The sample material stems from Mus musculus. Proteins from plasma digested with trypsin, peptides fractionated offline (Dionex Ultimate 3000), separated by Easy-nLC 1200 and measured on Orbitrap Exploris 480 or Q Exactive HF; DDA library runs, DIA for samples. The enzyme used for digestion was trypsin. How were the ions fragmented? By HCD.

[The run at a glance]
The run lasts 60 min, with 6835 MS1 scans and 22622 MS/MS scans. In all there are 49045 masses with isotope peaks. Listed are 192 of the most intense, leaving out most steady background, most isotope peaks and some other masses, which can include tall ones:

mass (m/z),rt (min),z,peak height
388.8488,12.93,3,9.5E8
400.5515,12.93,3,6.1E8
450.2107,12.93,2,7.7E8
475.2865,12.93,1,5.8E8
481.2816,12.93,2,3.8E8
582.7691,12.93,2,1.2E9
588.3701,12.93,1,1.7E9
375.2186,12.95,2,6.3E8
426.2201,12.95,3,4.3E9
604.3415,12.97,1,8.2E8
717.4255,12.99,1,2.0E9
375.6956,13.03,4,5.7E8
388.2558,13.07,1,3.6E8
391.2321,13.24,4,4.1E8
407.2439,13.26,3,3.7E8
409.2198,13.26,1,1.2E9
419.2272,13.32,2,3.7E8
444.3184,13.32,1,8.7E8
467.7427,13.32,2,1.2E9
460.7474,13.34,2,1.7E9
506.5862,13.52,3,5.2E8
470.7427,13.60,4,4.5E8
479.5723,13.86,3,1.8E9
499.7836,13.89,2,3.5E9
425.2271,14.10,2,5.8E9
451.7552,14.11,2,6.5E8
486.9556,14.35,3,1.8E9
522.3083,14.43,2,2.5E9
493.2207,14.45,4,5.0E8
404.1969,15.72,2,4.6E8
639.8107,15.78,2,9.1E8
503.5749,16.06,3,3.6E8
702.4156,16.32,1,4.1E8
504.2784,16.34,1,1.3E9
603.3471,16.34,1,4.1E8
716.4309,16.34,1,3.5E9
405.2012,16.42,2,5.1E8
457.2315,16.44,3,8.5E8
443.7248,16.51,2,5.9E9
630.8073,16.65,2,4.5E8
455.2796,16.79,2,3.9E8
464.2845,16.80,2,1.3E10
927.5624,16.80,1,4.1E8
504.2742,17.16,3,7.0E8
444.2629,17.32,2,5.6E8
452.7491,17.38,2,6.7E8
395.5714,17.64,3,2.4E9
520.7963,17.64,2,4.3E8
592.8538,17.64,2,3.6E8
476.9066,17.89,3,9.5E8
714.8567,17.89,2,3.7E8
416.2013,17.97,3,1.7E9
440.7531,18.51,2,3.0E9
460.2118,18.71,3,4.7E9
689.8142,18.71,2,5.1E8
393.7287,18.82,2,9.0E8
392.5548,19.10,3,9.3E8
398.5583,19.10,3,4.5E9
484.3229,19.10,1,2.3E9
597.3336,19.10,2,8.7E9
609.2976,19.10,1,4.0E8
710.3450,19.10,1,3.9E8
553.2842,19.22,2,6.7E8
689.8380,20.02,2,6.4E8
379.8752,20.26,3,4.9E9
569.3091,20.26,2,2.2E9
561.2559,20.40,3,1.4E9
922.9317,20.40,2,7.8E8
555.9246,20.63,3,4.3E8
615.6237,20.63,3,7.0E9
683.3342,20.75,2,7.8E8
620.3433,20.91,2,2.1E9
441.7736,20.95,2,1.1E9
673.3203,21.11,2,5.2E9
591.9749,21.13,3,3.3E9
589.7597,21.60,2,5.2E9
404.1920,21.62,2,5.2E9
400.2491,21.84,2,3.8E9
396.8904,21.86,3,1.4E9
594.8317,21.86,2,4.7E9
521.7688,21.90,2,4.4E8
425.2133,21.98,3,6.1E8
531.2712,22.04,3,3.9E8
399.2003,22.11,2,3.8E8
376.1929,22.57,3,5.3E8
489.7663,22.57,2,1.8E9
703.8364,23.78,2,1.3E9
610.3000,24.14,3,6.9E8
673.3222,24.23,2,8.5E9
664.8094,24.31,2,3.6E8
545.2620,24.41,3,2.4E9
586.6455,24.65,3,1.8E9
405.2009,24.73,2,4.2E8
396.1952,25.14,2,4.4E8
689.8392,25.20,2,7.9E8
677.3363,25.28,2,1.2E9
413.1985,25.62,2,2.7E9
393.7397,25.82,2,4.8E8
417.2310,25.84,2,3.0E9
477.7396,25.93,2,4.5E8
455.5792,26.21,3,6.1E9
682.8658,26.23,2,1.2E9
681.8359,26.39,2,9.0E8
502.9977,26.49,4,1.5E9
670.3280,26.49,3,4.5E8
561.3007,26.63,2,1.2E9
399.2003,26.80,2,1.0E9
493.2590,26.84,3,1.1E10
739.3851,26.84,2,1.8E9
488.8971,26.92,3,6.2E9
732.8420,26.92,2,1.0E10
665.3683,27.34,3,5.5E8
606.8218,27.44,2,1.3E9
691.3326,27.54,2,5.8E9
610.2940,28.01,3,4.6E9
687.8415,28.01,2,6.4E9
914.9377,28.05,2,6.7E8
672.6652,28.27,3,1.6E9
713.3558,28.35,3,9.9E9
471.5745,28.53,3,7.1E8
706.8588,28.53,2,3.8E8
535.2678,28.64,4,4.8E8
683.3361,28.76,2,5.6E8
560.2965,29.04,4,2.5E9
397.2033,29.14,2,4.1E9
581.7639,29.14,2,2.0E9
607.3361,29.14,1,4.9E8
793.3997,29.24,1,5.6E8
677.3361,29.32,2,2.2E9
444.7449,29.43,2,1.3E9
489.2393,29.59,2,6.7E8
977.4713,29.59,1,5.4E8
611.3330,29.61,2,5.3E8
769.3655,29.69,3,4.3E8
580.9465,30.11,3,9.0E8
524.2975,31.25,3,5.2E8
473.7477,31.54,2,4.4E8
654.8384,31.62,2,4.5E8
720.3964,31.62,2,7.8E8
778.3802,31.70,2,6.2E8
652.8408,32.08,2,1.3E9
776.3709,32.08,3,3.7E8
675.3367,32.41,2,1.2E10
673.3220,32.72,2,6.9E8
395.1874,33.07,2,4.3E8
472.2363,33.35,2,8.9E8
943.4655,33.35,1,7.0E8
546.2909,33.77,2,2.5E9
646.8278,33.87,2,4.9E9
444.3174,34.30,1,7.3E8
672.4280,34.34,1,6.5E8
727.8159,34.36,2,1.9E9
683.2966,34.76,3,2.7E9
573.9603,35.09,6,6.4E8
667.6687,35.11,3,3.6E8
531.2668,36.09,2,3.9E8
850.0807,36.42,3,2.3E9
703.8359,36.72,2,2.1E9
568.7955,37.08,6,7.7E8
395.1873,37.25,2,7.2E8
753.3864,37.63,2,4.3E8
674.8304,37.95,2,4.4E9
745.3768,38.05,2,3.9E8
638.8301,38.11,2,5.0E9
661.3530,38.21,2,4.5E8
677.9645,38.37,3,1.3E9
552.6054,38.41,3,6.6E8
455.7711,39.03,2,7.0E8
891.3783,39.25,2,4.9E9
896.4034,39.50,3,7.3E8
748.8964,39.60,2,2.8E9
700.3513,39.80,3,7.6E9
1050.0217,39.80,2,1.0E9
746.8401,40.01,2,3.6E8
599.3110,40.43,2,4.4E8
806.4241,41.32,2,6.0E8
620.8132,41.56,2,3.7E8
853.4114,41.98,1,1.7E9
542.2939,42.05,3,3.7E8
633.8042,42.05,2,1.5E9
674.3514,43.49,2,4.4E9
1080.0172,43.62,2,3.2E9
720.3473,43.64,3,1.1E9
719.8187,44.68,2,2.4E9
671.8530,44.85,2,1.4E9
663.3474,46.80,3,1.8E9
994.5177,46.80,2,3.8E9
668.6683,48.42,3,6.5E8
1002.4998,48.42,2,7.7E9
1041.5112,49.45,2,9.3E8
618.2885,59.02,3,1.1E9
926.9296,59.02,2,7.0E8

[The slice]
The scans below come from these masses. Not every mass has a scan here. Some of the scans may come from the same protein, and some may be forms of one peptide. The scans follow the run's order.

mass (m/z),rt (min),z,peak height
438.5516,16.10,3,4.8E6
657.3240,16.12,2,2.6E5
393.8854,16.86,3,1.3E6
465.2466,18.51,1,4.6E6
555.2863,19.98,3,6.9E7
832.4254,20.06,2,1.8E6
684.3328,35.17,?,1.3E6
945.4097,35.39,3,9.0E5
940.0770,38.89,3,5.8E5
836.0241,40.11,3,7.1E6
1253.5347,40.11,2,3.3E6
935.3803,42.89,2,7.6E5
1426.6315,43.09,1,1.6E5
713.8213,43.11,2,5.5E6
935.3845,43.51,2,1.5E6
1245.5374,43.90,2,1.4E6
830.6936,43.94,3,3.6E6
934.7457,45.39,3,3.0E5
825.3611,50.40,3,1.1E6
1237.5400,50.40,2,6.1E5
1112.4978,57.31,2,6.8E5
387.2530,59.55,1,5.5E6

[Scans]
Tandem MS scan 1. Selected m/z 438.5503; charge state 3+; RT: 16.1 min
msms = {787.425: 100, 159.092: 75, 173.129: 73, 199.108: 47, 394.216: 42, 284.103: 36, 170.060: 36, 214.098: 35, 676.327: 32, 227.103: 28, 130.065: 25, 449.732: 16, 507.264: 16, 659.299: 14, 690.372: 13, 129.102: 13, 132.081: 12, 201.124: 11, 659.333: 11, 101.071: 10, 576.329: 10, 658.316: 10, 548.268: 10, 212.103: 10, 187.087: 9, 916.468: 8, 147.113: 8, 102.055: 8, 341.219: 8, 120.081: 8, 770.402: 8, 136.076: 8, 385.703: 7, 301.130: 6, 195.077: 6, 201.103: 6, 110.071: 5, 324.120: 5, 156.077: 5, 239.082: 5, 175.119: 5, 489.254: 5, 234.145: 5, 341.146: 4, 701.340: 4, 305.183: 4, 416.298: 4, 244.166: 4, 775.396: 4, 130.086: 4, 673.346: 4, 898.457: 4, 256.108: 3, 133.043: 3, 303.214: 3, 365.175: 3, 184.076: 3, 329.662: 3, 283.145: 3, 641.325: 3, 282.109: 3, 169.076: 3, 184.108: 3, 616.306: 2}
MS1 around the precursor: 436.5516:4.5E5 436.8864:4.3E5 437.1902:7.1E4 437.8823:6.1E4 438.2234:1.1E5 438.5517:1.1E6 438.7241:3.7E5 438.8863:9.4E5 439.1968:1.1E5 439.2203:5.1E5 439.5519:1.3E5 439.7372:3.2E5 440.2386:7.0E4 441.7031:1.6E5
Candidate sequences:
- WNPEPNC(cam)IRK (prob. 99%)
Protein: Complement factor H-related 4 (Cfhr4, E9Q8B5)
Fragment matches: 787.43: y6, 159.09: immonium W, 199.11: int PE-CO, 394.22: y6 2+, 284.10: b2-NH3, 227.10: int PE, 449.73: y7-H2O 2+, 507.26: y8 2+, 690.37: y5, 129.10: y1-H2O, 576.33: y4, 212.10: int NP, 916.47: y7, 147.11: y1, 102.06: immonium E, 770.40: y6-NH3, 385.70: y6-NH3 2+, 301.13: b2, 341.15: int NPE, 416.30: y3, 130.09: y1-NH3, 673.35: y5-NH3, 898.46: y7-H2O, 133.04: immonium C(cam), 303.21: y2, 184.11: int NP-CO

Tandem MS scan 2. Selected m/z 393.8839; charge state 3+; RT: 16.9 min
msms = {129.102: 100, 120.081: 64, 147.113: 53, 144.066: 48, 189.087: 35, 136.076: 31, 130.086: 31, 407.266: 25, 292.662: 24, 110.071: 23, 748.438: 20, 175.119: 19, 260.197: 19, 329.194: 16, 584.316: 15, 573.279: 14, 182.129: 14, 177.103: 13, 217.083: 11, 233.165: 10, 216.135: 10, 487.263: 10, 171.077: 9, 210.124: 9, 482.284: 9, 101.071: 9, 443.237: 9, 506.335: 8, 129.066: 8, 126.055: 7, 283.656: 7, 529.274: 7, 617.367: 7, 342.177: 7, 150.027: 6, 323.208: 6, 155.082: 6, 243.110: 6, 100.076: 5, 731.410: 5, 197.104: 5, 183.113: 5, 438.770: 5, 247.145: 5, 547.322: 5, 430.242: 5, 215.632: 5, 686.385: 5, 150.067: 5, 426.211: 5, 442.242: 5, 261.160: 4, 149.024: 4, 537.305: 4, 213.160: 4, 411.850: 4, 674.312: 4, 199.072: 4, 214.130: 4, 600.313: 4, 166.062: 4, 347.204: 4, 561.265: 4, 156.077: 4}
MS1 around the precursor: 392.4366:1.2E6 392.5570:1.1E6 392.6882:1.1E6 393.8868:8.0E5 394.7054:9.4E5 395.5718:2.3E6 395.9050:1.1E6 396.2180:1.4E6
Candidate sequences:
- DTSKNQVFLK (prob. 99%)
Protein: Immunoglobulin heavy variable 8-8 (Ighv8-8, A0A0A6YXQ0)
Fragment matches: 129.10: y1-H2O, 120.08: immonium F, 147.11: y1, 189.09: a2, 130.09: y1-NH3, 407.27: y3, 748.44: y6, 260.20: y2, 217.08: b2, 482.28: y8 2+, 101.07: immonium Q, 506.34: y4, 617.37: y5-NH3, 342.18: int NQV, 731.41: y6-NH3, 438.77: y7 2+, 674.31: b6, 199.07: b2-H2O

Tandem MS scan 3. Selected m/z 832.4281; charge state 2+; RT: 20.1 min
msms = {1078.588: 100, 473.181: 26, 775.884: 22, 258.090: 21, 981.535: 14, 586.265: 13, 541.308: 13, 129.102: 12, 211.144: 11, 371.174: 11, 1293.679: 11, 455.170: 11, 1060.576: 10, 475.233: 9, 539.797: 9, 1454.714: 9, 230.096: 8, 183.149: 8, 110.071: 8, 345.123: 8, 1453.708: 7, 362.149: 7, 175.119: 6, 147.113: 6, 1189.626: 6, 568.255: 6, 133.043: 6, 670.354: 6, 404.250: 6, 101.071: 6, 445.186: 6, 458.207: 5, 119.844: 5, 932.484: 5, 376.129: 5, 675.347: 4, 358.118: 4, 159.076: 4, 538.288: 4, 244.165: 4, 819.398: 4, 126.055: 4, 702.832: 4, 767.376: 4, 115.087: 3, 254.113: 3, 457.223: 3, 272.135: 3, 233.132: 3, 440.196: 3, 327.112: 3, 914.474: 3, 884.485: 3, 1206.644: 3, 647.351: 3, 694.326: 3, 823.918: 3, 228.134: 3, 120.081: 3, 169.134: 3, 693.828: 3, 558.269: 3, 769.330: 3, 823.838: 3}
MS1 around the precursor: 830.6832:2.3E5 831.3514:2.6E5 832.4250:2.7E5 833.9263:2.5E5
Candidate sequences:
- IPC(cam)SQPPTIEHGSIK (prob. 99%)
Protein: Complement factor H-related 4 (Cfhr4, E9Q8B5)
Fragment matches: 1078.59: y10, 473.18: int PC(cam)SQ, 775.88: y14 2+, 258.09: int PC(cam), 981.54: y9, 586.27: b5, 541.31: y5, 129.10: y1-H2O, 211.14: b2, 371.17: b3, 1293.68: y12, 1060.58: y10-H2O, 539.80: y10 2+, 1454.71: y13 13C, 230.10: int PC(cam)-CO, 183.15: a2, 110.07: immonium H, 345.12: int PC(cam)S, 1453.71: y13, 147.11: y1, 1189.63: y11-NH3, 568.26: b5-H2O, 133.04: immonium C(cam), 670.35: y6, 404.25: y4, 101.07: immonium Q, 458.21: b4, 376.13: int C(cam)SQ, 675.35: int PPTIEH, 358.12: int C(cam)SQ-H2O, 538.29: int PPTIE, 702.83: b13 2+, 767.38: y14-NH3 2+, 440.20: b4-H2O, 327.11: int PC(cam)S-H2O, 884.49: y8, 1206.64: y11, 694.33: b13-H2O 2+ 13C, 823.92: precursor-NH3 2+, 693.83: b13-H2O 2+, 558.27: a5

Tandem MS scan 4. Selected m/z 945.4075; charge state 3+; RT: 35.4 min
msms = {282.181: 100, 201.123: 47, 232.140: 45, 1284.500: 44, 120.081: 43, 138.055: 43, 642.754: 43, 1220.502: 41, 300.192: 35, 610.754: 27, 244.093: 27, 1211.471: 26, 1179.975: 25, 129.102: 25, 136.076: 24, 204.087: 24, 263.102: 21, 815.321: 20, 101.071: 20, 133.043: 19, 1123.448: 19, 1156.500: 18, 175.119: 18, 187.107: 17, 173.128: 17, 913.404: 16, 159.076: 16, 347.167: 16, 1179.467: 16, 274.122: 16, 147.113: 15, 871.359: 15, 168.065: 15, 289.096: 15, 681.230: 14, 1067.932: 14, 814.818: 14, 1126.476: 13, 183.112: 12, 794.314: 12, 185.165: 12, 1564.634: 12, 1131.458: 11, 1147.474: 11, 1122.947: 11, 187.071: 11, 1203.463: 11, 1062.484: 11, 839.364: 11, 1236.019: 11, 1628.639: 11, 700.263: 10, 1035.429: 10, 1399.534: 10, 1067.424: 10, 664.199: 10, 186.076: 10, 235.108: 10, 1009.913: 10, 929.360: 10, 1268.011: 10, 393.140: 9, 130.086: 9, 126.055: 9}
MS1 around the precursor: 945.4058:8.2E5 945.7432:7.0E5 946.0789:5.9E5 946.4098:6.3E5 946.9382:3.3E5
Candidate sequences:
- LSVLC(cam)QDNYLTQDPEEM(ox)M(ox)C(cam)KDGR (prob. 99%)
Protein: Complement factor H-related 4 (Cfhr4, E9Q8B5)
Fragment matches: 282.18: b3-H2O, 201.12: b2, 232.14: y2, 1284.50: y10, 642.75: y10 2+, 1220.50: y10-CH4SO, 300.19: b3, 610.75: y10-CH4SO 2+, 244.09: int QD, 1211.47: y19 2+, 1179.98: y19-CH4SO 2+ 13C, 136.08: immonium Y, 815.32: y13 2+ 13C, 101.07: immonium Q, 133.04: immonium C(cam), 1123.45: y9-CH4SO, 175.12: y1, 187.11: int SV, 173.13: a2, 913.40: b8-NH3, 347.17: y3, 1179.47: y19-CH4SO 2+, 274.12: int LC(cam), 871.36: y14 2+, 289.10: int C(cam)Q, 1067.93: y17 2+ 13C, 814.82: y13 2+, 183.11: b2-H2O, 1564.63: y13-CH4SO, 1131.46: y18 2+, 1122.95: y18-NH3 2+, 839.36: y14-CH4SO 2+, 1236.02: b20-NH3 2+, 1628.64: y13, 700.26: y11 2+, 1035.43: y17-CH4SO 2+, 1399.53: y11, 1067.42: y17 2+, 1009.91: y16 2+, 929.36: y7, 1268.01: y20 2+, 393.14: int DNY

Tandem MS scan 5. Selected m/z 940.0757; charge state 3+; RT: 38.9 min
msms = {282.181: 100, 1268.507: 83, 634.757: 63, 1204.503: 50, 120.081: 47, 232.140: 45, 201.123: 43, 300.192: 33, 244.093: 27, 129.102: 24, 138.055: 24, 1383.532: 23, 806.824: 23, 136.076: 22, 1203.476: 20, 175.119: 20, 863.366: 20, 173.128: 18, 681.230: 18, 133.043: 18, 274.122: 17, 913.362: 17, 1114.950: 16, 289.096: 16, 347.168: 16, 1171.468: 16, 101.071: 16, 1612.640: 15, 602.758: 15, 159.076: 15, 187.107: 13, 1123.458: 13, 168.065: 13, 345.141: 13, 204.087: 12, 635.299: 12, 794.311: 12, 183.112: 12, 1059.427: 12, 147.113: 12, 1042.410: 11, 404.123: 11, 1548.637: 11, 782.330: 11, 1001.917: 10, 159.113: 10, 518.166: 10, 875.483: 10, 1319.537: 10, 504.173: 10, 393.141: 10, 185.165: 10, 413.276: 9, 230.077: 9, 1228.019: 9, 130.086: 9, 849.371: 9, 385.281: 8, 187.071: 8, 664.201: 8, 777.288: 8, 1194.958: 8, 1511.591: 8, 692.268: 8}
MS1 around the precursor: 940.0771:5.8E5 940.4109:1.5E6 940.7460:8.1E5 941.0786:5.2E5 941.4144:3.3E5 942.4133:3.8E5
Against scan 4, this peptide measures about 16.00 Da lighter. The peaks in common include scan 4's b2, b3, y1, y2 and y3. Shifted by that mass, divided by the ion's charge: that scan's y7 to 913.36, y10 to 1268.51, y10 2+ to 634.76, y11 to 1383.53, y11 2+ to 692.27.
Candidate sequences:
- LSVLC(cam)QDNYLTQDPEEMM(ox)C(cam)KDGR (prob. 95%)
Protein: Complement factor H-related 4 (Cfhr4, E9Q8B5)
Fragment matches: 282.18: b3-H2O, 1268.51: y10, 634.76: y10 2+, 1204.50: y10-CH4SO, 232.14: y2, 201.12: b2, 300.19: b3, 244.09: int QD, 1383.53: y11, 806.82: y13 2+, 136.08: immonium Y, 1203.48: y19 2+, 175.12: y1, 863.37: y14 2+, 173.13: a2, 133.04: immonium C(cam), 274.12: int LC(cam), 913.36: y7, 1114.95: y18-NH3 2+, 289.10: int C(cam)Q, 347.17: y3, 101.07: immonium Q, 1612.64: y13, 602.76: y10-CH4SO 2+, 187.11: int SV, 1123.46: y18 2+, 345.14: int TQD, 635.30: y5, 183.11: b2-H2O, 1059.43: y17 2+, 1042.41: y8, 404.12: int C(cam)QD, 1548.64: y13-CH4SO, 782.33: y6, 1001.92: y16 2+, 159.11: int SV-CO, 518.17: int C(cam)QDN, 1319.54: y11-CH4SO, 393.14: int DNY, 413.28: b4, 230.08: int DN, 1228.02: b20-NH3 2+, 849.37: y7-CH4SO, 385.28: a4, 1194.96: y19-NH3 2+, 1511.59: y12, 692.27: y11 2+

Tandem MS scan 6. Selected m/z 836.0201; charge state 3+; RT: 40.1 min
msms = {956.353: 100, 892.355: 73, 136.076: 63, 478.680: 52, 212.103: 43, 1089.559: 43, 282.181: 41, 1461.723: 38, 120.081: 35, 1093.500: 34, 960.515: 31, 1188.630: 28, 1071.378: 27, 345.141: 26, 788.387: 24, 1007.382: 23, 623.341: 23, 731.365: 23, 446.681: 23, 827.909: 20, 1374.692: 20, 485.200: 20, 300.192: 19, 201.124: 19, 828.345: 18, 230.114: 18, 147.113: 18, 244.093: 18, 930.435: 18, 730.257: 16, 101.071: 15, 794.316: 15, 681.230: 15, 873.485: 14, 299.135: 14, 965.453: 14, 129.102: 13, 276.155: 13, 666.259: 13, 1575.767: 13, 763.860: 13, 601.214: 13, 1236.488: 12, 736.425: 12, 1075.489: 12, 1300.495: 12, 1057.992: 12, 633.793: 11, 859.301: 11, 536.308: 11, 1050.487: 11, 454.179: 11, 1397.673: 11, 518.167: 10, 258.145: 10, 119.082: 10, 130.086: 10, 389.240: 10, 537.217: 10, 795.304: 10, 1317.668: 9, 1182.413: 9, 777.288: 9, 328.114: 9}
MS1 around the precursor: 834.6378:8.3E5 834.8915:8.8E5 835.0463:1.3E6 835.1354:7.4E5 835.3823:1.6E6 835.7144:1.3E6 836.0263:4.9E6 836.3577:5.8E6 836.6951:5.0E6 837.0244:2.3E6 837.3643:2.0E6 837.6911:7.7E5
Compared with scan 5, the neutral mass is about 312.17 Da lighter. Recurring here: scan 5's b2 and b3. Shifted by that mass, divided by the ion's charge: that scan's y8 to 730.26 (y5 here), y10 to 956.35 (y7 here), y10 2+ to 478.68 (y7 2+ here), y11 to 1071.38 (y8 here), y13 to 1300.50 (y10 here).
Candidate sequences:
- LSVLC(cam)QDNYLTQDPEEM(ox)M(ox)C(cam)K (prob. 90%)
Protein: Complement factor H-related 4 (Cfhr4, E9Q8B5)
Fragment matches: 956.35: y7, 892.36: y7-CH4SO, 136.08: immonium Y, 478.68: y7 2+, 282.18: b3-H2O, 1093.50: b9, 1071.38: y8, 345.14: int TQD, 1007.38: y8-CH4SO, 446.68: y7-CH4SO 2+, 300.19: b3, 201.12: b2, 147.11: y1, 930.44: b8, 730.26: y5, 101.07: immonium Q, 129.10: y1-H2O, 666.26: y5-CH4SO, 601.21: y4, 1236.49: y10-CH4SO, 1075.49: b9-H2O, 1300.50: y10, 859.30: y6, 454.18: y3, 518.17: int C(cam)QDN, 130.09: y1-NH3, 537.22: y4-CH4SO, 795.30: y6-CH4SO, 1182.41: y9-NH3

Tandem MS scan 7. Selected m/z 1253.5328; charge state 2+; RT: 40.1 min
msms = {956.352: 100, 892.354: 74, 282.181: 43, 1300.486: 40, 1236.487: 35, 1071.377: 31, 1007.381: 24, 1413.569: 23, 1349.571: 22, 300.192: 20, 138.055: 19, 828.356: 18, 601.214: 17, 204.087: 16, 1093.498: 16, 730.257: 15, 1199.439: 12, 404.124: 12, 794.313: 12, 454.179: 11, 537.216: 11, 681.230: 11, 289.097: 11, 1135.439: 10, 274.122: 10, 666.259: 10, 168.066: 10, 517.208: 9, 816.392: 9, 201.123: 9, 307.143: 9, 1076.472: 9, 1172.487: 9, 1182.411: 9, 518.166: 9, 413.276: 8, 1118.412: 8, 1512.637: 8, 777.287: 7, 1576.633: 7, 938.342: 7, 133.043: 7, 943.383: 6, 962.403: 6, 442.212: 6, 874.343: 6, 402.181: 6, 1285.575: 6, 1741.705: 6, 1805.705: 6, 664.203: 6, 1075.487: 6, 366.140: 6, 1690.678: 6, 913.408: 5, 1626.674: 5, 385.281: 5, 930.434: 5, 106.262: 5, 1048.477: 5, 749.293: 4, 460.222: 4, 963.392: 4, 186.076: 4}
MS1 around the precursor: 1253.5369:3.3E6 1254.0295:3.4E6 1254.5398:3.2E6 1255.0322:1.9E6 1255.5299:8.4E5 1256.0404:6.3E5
Same neutral mass as scan 6, at another charge and at about the same time. Recurring here: scan 6's b8, b9, y3, y4, y5, y7, y8 and y10.
Candidate sequences:
- LSVLC(cam)QDNYLTQDPEEM(ox)M(ox)C(cam)K (prob. 99%)
Protein: Complement factor H-related 4 (Cfhr4, E9Q8B5)
Fragment matches: 956.35: y7, 892.35: y7-CH4SO, 282.18: b3-H2O, 1300.49: y10, 1236.49: y10-CH4SO, 1071.38: y8, 1007.38: y8-CH4SO, 1413.57: y11, 1349.57: y11-CH4SO, 300.19: b3, 601.21: y4, 1093.50: b9, 730.26: y5, 1199.44: y9, 404.12: int C(cam)QD, 454.18: y3, 537.22: y4-CH4SO, 289.10: int C(cam)Q, 1135.44: y9-CH4SO, 274.12: int LC(cam), 666.26: y5-CH4SO, 517.21: int LC(cam)QD, 816.39: b7, 201.12: b2, 307.14: y2, 1076.47: b9-NH3, 1182.41: y9-NH3, 518.17: int C(cam)QDN, 413.28: b4, 1512.64: y12-CH4SO, 1576.63: y12, 938.34: y7-H2O, 133.04: immonium C(cam), 402.18: int LC(cam)Q, 1741.71: y14-CH4SO, 1805.71: y14, 1075.49: b9-H2O, 1690.68: y13, 913.41: b8-NH3, 1626.67: y13-CH4SO, 385.28: a4, 930.43: b8, 460.22: int SVLC(cam)

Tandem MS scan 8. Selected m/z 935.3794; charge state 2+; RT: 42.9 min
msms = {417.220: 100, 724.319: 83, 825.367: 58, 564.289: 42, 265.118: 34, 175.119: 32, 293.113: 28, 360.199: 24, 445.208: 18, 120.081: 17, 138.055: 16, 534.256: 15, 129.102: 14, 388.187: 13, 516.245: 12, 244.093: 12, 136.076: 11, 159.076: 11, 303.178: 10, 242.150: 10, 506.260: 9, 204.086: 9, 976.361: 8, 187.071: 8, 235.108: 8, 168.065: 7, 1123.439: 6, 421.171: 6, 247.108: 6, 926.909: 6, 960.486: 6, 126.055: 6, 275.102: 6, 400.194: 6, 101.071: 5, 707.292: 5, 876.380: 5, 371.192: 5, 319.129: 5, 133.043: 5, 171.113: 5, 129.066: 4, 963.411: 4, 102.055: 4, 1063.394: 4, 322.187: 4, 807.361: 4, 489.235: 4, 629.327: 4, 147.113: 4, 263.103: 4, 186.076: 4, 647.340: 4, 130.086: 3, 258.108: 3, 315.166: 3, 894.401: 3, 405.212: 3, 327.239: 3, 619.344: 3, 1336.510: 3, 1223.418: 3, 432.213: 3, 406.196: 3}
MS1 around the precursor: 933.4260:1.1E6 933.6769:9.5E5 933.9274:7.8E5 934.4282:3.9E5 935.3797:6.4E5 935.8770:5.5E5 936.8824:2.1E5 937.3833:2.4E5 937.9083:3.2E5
Candidate sequences:
- EYLGAIC(cam)SC(triox)TC(cam)FGGQR (prob. 90%)
Protein: Fibronectin (Fn1, P11276)
Fragment matches: 417.22: y4, 724.32: y6, 825.37: y7, 564.29: y5, 265.12: a2, 175.12: y1, 293.11: b2, 360.20: y3, 445.21: b4-H2O, 120.08: immonium F, 534.26: b5, 388.19: b3-H2O, 516.25: b5-H2O, 136.08: immonium Y, 303.18: y2, 242.15: int LGA, 506.26: a5, 976.36: y8, 275.10: b2-H2O, 400.19: y4-NH3, 101.07: immonium Q, 707.29: y6-NH3, 133.04: immonium C(cam), 171.11: int LG, 129.07: int GA, 102.06: a1, 1063.39: y9, 629.33: b6-H2O, 647.34: b6, 894.40: b8, 405.21: int YLGA, 619.34: a6, 1336.51: y11, 1223.42: y10, 406.20: b3

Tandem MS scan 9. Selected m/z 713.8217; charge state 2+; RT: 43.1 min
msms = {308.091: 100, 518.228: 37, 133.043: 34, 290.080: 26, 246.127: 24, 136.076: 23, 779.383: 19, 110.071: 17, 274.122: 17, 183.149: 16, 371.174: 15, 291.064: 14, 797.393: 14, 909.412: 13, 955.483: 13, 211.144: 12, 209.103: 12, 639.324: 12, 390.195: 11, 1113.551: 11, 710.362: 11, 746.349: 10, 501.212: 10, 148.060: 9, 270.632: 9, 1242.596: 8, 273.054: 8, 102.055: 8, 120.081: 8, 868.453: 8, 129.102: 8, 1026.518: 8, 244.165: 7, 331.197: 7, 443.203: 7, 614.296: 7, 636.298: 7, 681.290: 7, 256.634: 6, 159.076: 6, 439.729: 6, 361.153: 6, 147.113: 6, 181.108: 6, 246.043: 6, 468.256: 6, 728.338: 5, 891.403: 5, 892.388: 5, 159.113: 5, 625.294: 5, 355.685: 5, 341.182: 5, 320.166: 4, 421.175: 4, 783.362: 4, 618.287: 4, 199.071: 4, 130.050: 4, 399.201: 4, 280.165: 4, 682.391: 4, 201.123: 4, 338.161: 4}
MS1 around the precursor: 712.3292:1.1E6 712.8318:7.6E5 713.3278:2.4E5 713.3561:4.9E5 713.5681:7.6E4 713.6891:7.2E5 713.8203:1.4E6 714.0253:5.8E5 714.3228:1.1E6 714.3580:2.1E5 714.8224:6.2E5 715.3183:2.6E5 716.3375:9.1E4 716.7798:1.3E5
Candidate sequences:
- C(cam)ISGTINYPIC(cam)E (prob. 99%)
Protein: Complement factor H-related 4 (Cfhr4, E9Q8B5)
Fragment matches: 308.09: y2, 518.23: y4, 133.04: a1, 290.08: y2-H2O, 246.13: a2, 136.08: immonium Y, 274.12: b2, 183.15: int PI-CO, 371.17: int PIC(cam), 909.41: b8, 211.14: int PI, 746.35: b7, 501.21: b5-H2O, 148.06: y1, 102.06: immonium E, 614.30: b6-H2O, 681.29: y5, 159.08: int GT, 361.15: b3, 728.34: b7-H2O, 891.40: b8-H2O, 892.39: b8-NH3, 421.18: y3, 130.05: y1-H2O, 201.12: int IS
Probably mixed in: HAFSPVASVESASGETLHSPK [z=3] - 147.11: y1, 209.10: b2, 244.17: y2, 331.20: y3, 443.20: b4, 468.26: y4, 639.32: b6, 682.39: y6, 710.36: b7, 797.39: b8, 868.45: y8, 955.48: y9, 1026.52: y10, 1113.55: y11, 1242.60: y12

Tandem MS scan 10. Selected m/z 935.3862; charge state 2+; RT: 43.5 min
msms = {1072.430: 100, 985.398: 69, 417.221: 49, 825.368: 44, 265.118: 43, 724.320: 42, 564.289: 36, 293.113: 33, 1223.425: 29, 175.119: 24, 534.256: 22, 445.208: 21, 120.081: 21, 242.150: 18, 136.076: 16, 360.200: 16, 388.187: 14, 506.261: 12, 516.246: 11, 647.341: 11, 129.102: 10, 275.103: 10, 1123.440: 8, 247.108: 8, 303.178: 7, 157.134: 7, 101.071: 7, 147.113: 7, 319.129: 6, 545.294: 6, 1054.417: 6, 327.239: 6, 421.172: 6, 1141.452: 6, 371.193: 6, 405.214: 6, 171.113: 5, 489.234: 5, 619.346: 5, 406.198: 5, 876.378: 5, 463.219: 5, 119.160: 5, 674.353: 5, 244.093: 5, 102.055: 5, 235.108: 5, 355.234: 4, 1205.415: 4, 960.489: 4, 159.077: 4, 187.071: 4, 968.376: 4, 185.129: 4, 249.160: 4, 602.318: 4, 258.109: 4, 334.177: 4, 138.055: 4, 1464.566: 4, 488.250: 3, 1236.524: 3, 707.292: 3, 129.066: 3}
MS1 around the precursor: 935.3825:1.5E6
The same precursor as scan 8. A modification may sit on another residue here, which would move the fragments between the two sites. The peaks in common include that scan's y1, y2, y3, y4, y5, y6, y7 and y10.
Candidate sequences:
- EYLGAIC(triox)SC(cam)TC(cam)FGGQR (prob. 90%)
Protein: Fibronectin (Fn1, P11276)
Fragment matches: 1072.43: y9, 985.40: y8, 417.22: y4, 825.37: y7, 265.12: a2, 724.32: y6, 564.29: y5, 293.11: b2, 1223.43: y10, 175.12: y1, 534.26: b5, 445.21: b4-H2O, 120.08: immonium F, 242.15: int LGA, 136.08: immonium Y, 360.20: y3, 388.19: b3-H2O, 506.26: a5, 516.25: b5-H2O, 647.34: b6, 275.10: b2-H2O, 303.18: y2, 157.13: int AI-CO, 101.07: immonium Q, 1054.42: y9-H2O, 405.21: int YLGA, 171.11: int LG, 619.35: a6, 406.20: b3, 463.22: b4, 102.06: a1, 355.23: int LGAI, 1205.42: y10-H2O, 968.38: y8-NH3, 185.13: int AI, 334.18: int YLG, 1464.57: y13, 707.29: y6-NH3, 129.07: int GA

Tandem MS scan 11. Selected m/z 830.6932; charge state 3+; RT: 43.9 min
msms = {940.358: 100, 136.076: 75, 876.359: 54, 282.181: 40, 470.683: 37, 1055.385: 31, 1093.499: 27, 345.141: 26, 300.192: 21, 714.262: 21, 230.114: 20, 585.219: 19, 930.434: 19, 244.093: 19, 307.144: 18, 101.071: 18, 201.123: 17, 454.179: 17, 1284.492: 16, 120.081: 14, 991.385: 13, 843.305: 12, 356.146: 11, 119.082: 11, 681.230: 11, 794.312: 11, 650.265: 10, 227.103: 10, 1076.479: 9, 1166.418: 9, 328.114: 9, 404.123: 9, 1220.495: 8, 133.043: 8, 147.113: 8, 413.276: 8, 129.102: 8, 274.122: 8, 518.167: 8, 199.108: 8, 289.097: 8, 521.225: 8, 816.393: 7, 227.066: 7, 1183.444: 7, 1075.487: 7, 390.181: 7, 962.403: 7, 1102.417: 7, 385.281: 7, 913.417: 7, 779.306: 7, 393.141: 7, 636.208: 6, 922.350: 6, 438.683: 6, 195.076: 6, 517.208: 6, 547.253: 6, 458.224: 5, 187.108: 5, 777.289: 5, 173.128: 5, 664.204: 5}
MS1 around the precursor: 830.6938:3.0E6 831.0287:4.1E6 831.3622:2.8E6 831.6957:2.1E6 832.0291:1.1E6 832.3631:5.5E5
Relative to scan 6, the neutral mass is about 15.98 Da lighter. Shared peaks include that scan's b2, b3, b8, b9, y1 and y3. Moved by the same mass, divided by the ion's charge: that scan's y4 to 585.22, y5 to 714.26, y6 to 843.31, y7 to 940.36, y7 2+ to 470.68.
Candidate sequences:
- LSVLC(cam)QDNYLTQDPEEMM(ox)C(cam)K (prob. 98%)
Protein: Complement factor H-related 4 (Cfhr4, E9Q8B5)
Fragment matches: 940.36: y7, 136.08: immonium Y, 876.36: y7-CH4SO, 282.18: b3-H2O, 470.68: y7 2+, 1055.39: y8, 1093.50: b9, 345.14: int TQD, 300.19: b3, 714.26: y5, 230.11: int TQ, 585.22: y4, 930.43: b8, 244.09: int QD, 307.14: y2, 101.07: immonium Q, 201.12: b2, 454.18: y3, 1284.49: y10, 991.39: y8-CH4SO, 843.31: y6, 356.15: int PEE, 650.27: y5-CH4SO, 227.10: int PE, 1076.48: b9-NH3, 1166.42: y9-NH3, 404.12: int C(cam)QD, 1220.50: y10-CH4SO, 133.04: immonium C(cam), 147.11: y1, 413.28: b4, 129.10: y1-H2O, 274.12: int LC(cam), 518.17: int C(cam)QDN, 199.11: int PE-CO, 289.10: int C(cam)Q, 521.23: y4-CH4SO, 816.39: b7, 1183.44: y9, 1075.49: b9-H2O, 390.18: y3-CH4SO, 385.28: a4, 913.42: b8-NH3, 779.31: y6-CH4SO, 393.14: int DNY, 922.35: y7-H2O, 438.68: y7-CH4SO 2+, 517.21: int LC(cam)QD, 458.22: int LTQD, 187.11: int SV, 173.13: a2

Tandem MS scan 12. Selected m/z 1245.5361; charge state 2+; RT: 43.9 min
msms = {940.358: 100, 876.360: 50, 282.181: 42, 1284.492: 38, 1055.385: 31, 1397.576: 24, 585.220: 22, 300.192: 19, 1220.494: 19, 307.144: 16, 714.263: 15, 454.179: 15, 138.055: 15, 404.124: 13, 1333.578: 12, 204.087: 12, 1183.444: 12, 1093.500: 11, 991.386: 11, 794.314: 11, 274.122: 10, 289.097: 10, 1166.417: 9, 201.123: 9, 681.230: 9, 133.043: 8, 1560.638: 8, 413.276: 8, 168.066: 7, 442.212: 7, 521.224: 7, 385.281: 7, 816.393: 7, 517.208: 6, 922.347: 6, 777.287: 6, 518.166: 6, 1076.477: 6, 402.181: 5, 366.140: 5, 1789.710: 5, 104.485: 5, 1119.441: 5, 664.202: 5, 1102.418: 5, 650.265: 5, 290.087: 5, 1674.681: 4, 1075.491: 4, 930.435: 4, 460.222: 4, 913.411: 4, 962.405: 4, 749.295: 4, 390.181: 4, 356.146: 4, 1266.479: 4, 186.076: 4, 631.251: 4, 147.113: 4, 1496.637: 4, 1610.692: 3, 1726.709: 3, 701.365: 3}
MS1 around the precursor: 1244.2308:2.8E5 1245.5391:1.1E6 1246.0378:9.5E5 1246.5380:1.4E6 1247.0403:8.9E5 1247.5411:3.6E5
Same neutral mass as scan 11, in a different charge state and at about the same time. Shared peaks include that scan's y2, y3, y4, y5, y7, y8, y9 and y10.
Candidate sequences:
- LSVLC(cam)QDNYLTQDPEEMM(ox)C(cam)K (prob. 98%)
Protein: Complement factor H-related 4 (Cfhr4, E9Q8B5)
Fragment matches: 940.36: y7, 876.36: y7-CH4SO, 282.18: b3-H2O, 1284.49: y10, 1055.39: y8, 1397.58: y11, 585.22: y4, 300.19: b3, 1220.49: y10-CH4SO, 307.14: y2, 714.26: y5, 454.18: y3, 404.12: int C(cam)QD, 1333.58: y11-CH4SO, 1183.44: y9, 1093.50: b9, 991.39: y8-CH4SO, 274.12: int LC(cam), 289.10: int C(cam)Q, 1166.42: y9-NH3, 201.12: b2, 133.04: immonium C(cam), 1560.64: y12, 413.28: b4, 521.22: y4-CH4SO, 385.28: a4, 816.39: b7, 517.21: int LC(cam)QD, 922.35: y7-H2O, 518.17: int C(cam)QDN, 1076.48: b9-NH3, 402.18: int LC(cam)Q, 1789.71: y14, 1119.44: y9-CH4SO, 650.27: y5-CH4SO, 1674.68: y13, 1075.49: b9-H2O, 930.44: b8, 460.22: int SVLC(cam), 913.41: b8-NH3, 390.18: y3-CH4SO, 356.15: int PEE, 1266.48: y10-H2O, 147.11: y1, 1496.64: y12-CH4SO, 1610.69: y13-CH4SO, 701.37: b6

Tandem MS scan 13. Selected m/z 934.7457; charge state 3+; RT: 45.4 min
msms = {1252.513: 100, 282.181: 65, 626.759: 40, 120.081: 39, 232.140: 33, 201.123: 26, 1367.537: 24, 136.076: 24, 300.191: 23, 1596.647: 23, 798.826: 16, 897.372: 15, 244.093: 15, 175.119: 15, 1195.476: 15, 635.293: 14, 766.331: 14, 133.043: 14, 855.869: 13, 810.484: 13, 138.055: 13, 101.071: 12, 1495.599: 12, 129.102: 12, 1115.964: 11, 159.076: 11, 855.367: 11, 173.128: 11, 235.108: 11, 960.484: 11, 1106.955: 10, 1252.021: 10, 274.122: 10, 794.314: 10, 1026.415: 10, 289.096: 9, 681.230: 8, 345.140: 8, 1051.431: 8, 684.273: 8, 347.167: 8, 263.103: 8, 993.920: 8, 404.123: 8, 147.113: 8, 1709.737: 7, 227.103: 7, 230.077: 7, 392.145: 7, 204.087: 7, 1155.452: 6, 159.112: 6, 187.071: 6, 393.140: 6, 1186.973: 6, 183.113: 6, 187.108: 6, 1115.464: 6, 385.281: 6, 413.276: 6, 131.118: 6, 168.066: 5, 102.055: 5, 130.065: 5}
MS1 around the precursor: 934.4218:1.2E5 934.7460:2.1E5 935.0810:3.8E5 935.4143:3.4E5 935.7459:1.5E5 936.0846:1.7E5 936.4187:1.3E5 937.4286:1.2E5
Relative to scan 5, this peptide measures about 15.99 Da lighter. Shared peaks include scan 5's b2, b3, b4, y1, y2, y3 and y5. Moved by the same mass, divided by the ion's charge: scan 5's y6 to 766.33, y7 to 897.37, y8 to 1026.42, y10 to 1252.51, y10 2+ to 626.76.
Candidate sequences:
- LSVLC(cam)QDNYLTQDPEEMMC(cam)KDGR (prob. 99%)
Protein: Complement factor H-related 4 (Cfhr4, E9Q8B5)
Fragment matches: 1252.51: y10, 282.18: b3-H2O, 626.76: y10 2+, 232.14: y2, 201.12: b2, 1367.54: y11, 136.08: immonium Y, 300.19: b3, 1596.65: y13, 798.83: y13 2+, 897.37: y7, 244.09: int QD, 175.12: y1, 1195.48: y19 2+, 635.29: y5, 766.33: y6, 133.04: immonium C(cam), 855.87: y14 2+ 13C, 101.07: immonium Q, 1495.60: y12, 1115.96: y18 2+ 13C, 855.37: y14 2+, 173.13: a2, 1106.96: y18-NH3 2+, 1252.02: y20 2+, 274.12: int LC(cam), 1026.42: y8, 289.10: int C(cam)Q, 345.14: int TQD, 1051.43: y17 2+, 684.27: y11 2+, 347.17: y3, 993.92: y16 2+, 404.12: int C(cam)QD, 1709.74: y14, 227.10: int PE, 230.08: int DN, 1155.45: y9, 159.11: int SV-CO, 393.14: int DNY, 1186.97: y19-NH3 2+, 183.11: b2-H2O, 187.11: int SV, 1115.46: y18 2+, 385.28: a4, 413.28: b4, 102.06: immonium E

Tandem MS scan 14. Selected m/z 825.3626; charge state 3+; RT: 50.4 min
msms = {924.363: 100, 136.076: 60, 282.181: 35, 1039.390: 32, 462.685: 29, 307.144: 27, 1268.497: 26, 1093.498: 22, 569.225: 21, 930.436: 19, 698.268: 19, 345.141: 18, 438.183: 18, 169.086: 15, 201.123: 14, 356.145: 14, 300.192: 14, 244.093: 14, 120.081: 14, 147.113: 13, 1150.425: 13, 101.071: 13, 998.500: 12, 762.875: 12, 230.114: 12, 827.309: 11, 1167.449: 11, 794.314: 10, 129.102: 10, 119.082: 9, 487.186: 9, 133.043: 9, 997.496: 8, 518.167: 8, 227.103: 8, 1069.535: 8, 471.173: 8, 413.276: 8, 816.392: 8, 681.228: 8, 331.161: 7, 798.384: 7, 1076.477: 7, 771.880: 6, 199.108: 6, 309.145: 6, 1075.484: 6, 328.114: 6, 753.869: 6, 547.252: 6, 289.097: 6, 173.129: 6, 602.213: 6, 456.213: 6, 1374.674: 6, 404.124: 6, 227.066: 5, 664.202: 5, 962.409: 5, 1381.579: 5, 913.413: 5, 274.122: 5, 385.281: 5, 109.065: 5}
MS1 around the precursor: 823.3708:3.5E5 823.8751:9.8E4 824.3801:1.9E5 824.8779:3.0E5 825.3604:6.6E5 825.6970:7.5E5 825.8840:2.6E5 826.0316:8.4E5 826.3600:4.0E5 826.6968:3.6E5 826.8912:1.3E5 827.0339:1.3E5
Relative to scan 12, the neutral mass is about 15.99 Da lighter. Shared peaks include that scan's b2, b3, b4, b7, b8, b9, y1 and y2. Shifted by that mass: that scan's y3 to 438.18, y4 to 569.23, y5 to 698.27, y7 to 924.36, y8 to 1039.39.
Candidate sequences:
- LSVLC(cam)QDNYLTQDPEEMMC(cam)K (prob. 99%)
Protein: Complement factor H-related 4 (Cfhr4, E9Q8B5)
Fragment matches: 924.36: y7, 136.08: immonium Y, 282.18: b3-H2O, 1039.39: y8, 462.69: y7 2+, 307.14: y2, 1268.50: y10, 1093.50: b9, 569.23: y4, 930.44: b8, 698.27: y5, 345.14: int TQD, 438.18: y3, 201.12: b2, 356.15: int PEE, 300.19: b3, 244.09: int QD, 147.11: y1, 1150.43: y9-NH3, 101.07: immonium Q, 230.11: int TQ, 827.31: y6, 1167.45: y9, 129.10: y1-H2O, 487.19: int PEEM, 133.04: immonium C(cam), 518.17: int C(cam)QDN, 227.10: int PE, 471.17: int DPEE, 413.28: b4, 816.39: b7, 798.38: b7-H2O, 1076.48: b9-NH3, 199.11: int PE-CO, 1075.48: b9-H2O, 289.10: int C(cam)Q, 173.13: a2, 404.12: int C(cam)QD, 1381.58: y11, 913.41: b8-NH3, 274.12: int LC(cam), 385.28: a4

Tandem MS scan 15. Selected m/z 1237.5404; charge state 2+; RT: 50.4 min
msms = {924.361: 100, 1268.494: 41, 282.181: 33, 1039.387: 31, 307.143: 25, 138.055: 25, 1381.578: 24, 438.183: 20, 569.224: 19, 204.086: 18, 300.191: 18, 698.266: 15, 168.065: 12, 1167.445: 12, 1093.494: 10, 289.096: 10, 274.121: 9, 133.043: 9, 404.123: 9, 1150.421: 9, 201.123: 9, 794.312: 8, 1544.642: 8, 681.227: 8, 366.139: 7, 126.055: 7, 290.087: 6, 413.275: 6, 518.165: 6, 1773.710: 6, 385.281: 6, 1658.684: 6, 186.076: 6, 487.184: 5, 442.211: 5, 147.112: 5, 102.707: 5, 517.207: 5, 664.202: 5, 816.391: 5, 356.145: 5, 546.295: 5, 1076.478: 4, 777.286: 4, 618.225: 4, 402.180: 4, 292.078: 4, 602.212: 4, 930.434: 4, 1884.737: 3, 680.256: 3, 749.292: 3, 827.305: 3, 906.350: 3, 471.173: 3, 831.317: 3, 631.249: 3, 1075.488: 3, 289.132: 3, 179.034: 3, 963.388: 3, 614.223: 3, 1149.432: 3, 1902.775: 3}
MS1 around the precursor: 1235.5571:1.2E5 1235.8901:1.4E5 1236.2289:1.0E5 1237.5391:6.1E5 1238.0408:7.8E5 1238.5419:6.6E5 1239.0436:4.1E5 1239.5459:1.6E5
The same neutral mass as scan 14, at another charge and at about the same time. Recurring here: scan 14's y4, y5, y6, y7, y8, y9, y10 and y11.
Candidate sequences:
- LSVLC(cam)QDNYLTQDPEEMMC(cam)K (prob. 99%)
Protein: Complement factor H-related 4 (Cfhr4, E9Q8B5)
Fragment matches: 924.36: y7, 1268.49: y10, 282.18: b3-H2O, 1039.39: y8, 307.14: y2, 1381.58: y11, 438.18: y3, 569.22: y4, 300.19: b3, 698.27: y5, 1167.45: y9, 1093.49: b9, 289.10: int C(cam)Q, 274.12: int LC(cam), 133.04: immonium C(cam), 404.12: int C(cam)QD, 1150.42: y9-NH3, 201.12: b2, 1544.64: y12, 413.28: b4, 518.17: int C(cam)QDN, 1773.71: y14, 385.28: a4, 1658.68: y13, 487.18: int PEEM, 147.11: y1, 517.21: int LC(cam)QD, 816.39: b7, 356.15: int PEE, 1076.48: b9-NH3, 618.23: int PEEMM, 402.18: int LC(cam)Q, 292.08: int MC(cam), 930.43: b8, 1884.74: y15-NH3, 680.26: y5-H2O, 827.31: y6, 906.35: y7-H2O, 471.17: int DPEE, 1075.49: b9-H2O, 289.13: y2-H2O, 1149.43: y9-H2O

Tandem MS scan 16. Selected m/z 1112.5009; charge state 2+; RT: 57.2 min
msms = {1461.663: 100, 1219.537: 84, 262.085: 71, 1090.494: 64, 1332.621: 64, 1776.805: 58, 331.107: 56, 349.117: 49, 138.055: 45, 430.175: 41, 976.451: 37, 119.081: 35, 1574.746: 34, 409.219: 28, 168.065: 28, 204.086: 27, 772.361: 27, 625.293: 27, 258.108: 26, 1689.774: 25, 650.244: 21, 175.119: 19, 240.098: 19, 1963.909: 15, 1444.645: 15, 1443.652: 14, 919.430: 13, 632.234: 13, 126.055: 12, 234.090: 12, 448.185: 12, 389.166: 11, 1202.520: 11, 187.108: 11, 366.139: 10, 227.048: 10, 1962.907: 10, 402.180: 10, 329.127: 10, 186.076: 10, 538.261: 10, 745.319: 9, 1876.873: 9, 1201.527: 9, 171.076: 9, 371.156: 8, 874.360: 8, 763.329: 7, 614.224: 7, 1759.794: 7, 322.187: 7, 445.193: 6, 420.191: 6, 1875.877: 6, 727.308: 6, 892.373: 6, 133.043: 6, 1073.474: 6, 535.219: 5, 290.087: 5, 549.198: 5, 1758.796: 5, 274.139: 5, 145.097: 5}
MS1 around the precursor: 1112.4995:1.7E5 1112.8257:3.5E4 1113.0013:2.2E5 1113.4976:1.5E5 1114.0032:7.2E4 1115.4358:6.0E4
Candidate sequences:
- TC(cam)SVSDIEIENGFFSESFR (prob. 99%)
Protein: Complement factor H-related 4 (Cfhr4, E9Q8B5)
Fragment matches: 1461.66: y12, 1219.54: y10, 262.09: b2, 1090.49: y9, 1332.62: y11, 1776.81: y15, 331.11: b3-H2O, 349.12: b3, 430.18: b4-H2O, 976.45: y8, 1574.75: y13, 409.22: y3, 772.36: y6, 625.29: y5, 1689.77: y14, 650.24: b6, 175.12: y1, 1963.91: y17 13C, 1444.65: y12-NH3, 1443.65: y12-H2O, 919.43: y7, 632.23: b6-H2O, 234.09: a2, 448.19: b4, 389.17: int SVSD, 1202.52: y10-NH3, 187.11: int SV, 1962.91: y17, 538.26: y4, 745.32: b7-H2O, 1876.87: y16 13C, 1201.53: y10-H2O, 874.36: b8-H2O, 763.33: b7, 1759.79: y15-NH3, 322.19: y2, 445.19: int SDIE, 420.19: a4, 1875.88: y16, 892.37: b8, 133.04: immonium C(cam), 1073.47: y9-NH3, 535.22: b5, 1758.80: y15-H2O, 274.14: int SVS

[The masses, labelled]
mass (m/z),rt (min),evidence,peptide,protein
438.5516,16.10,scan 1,WNPEPNC(cam)IRK,Cfhr4
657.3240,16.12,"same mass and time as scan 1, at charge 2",WNPEPNC(cam)IRK,Cfhr4
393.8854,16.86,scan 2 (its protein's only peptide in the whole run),DTSKNQVFLK,Ighv8-8 (rests on one peptide)
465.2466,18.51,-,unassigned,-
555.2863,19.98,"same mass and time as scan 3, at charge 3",IPC(cam)SQPPTIEHGSIK,Cfhr4
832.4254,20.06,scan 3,IPC(cam)SQPPTIEHGSIK,Cfhr4
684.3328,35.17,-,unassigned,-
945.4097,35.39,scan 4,LSVLC(cam)QDNYLTQDPEEM(ox)M(ox)C(cam)KDGR,Cfhr4
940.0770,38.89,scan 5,LSVLC(cam)QDNYLTQDPEEMM(ox)C(cam)KDGR,Cfhr4
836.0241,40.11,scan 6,LSVLC(cam)QDNYLTQDPEEM(ox)M(ox)C(cam)K,Cfhr4
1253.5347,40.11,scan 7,LSVLC(cam)QDNYLTQDPEEM(ox)M(ox)C(cam)K,Cfhr4
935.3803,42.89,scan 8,EYLGAIC(cam)SC(triox)TC(cam)FGGQR,Fn1
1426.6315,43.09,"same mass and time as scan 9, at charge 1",C(cam)ISGTINYPIC(cam)E,Cfhr4
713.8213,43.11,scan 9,C(cam)ISGTINYPIC(cam)E,Cfhr4
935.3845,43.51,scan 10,EYLGAIC(triox)SC(cam)TC(cam)FGGQR,Fn1
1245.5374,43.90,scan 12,LSVLC(cam)QDNYLTQDPEEMM(ox)C(cam)K,Cfhr4
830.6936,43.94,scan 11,LSVLC(cam)QDNYLTQDPEEMM(ox)C(cam)K,Cfhr4
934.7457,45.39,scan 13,LSVLC(cam)QDNYLTQDPEEMMC(cam)KDGR,Cfhr4
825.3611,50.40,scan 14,LSVLC(cam)QDNYLTQDPEEMMC(cam)K,Cfhr4
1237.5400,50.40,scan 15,LSVLC(cam)QDNYLTQDPEEMMC(cam)K,Cfhr4
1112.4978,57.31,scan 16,TC(cam)SVSDIEIENGFFSESFR,Cfhr4
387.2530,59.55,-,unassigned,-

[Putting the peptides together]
- Scans 1, 3, 4, 5, 6, 7, 9, 11, 12, 13, 14, 15 and 16: 6 peptides of Complement factor H-related 4 (Cfhr4, E9Q8B5). These scans cover residues 150-168, 500-509, 536-558, 569-583 and 868-879 of its 879 residues.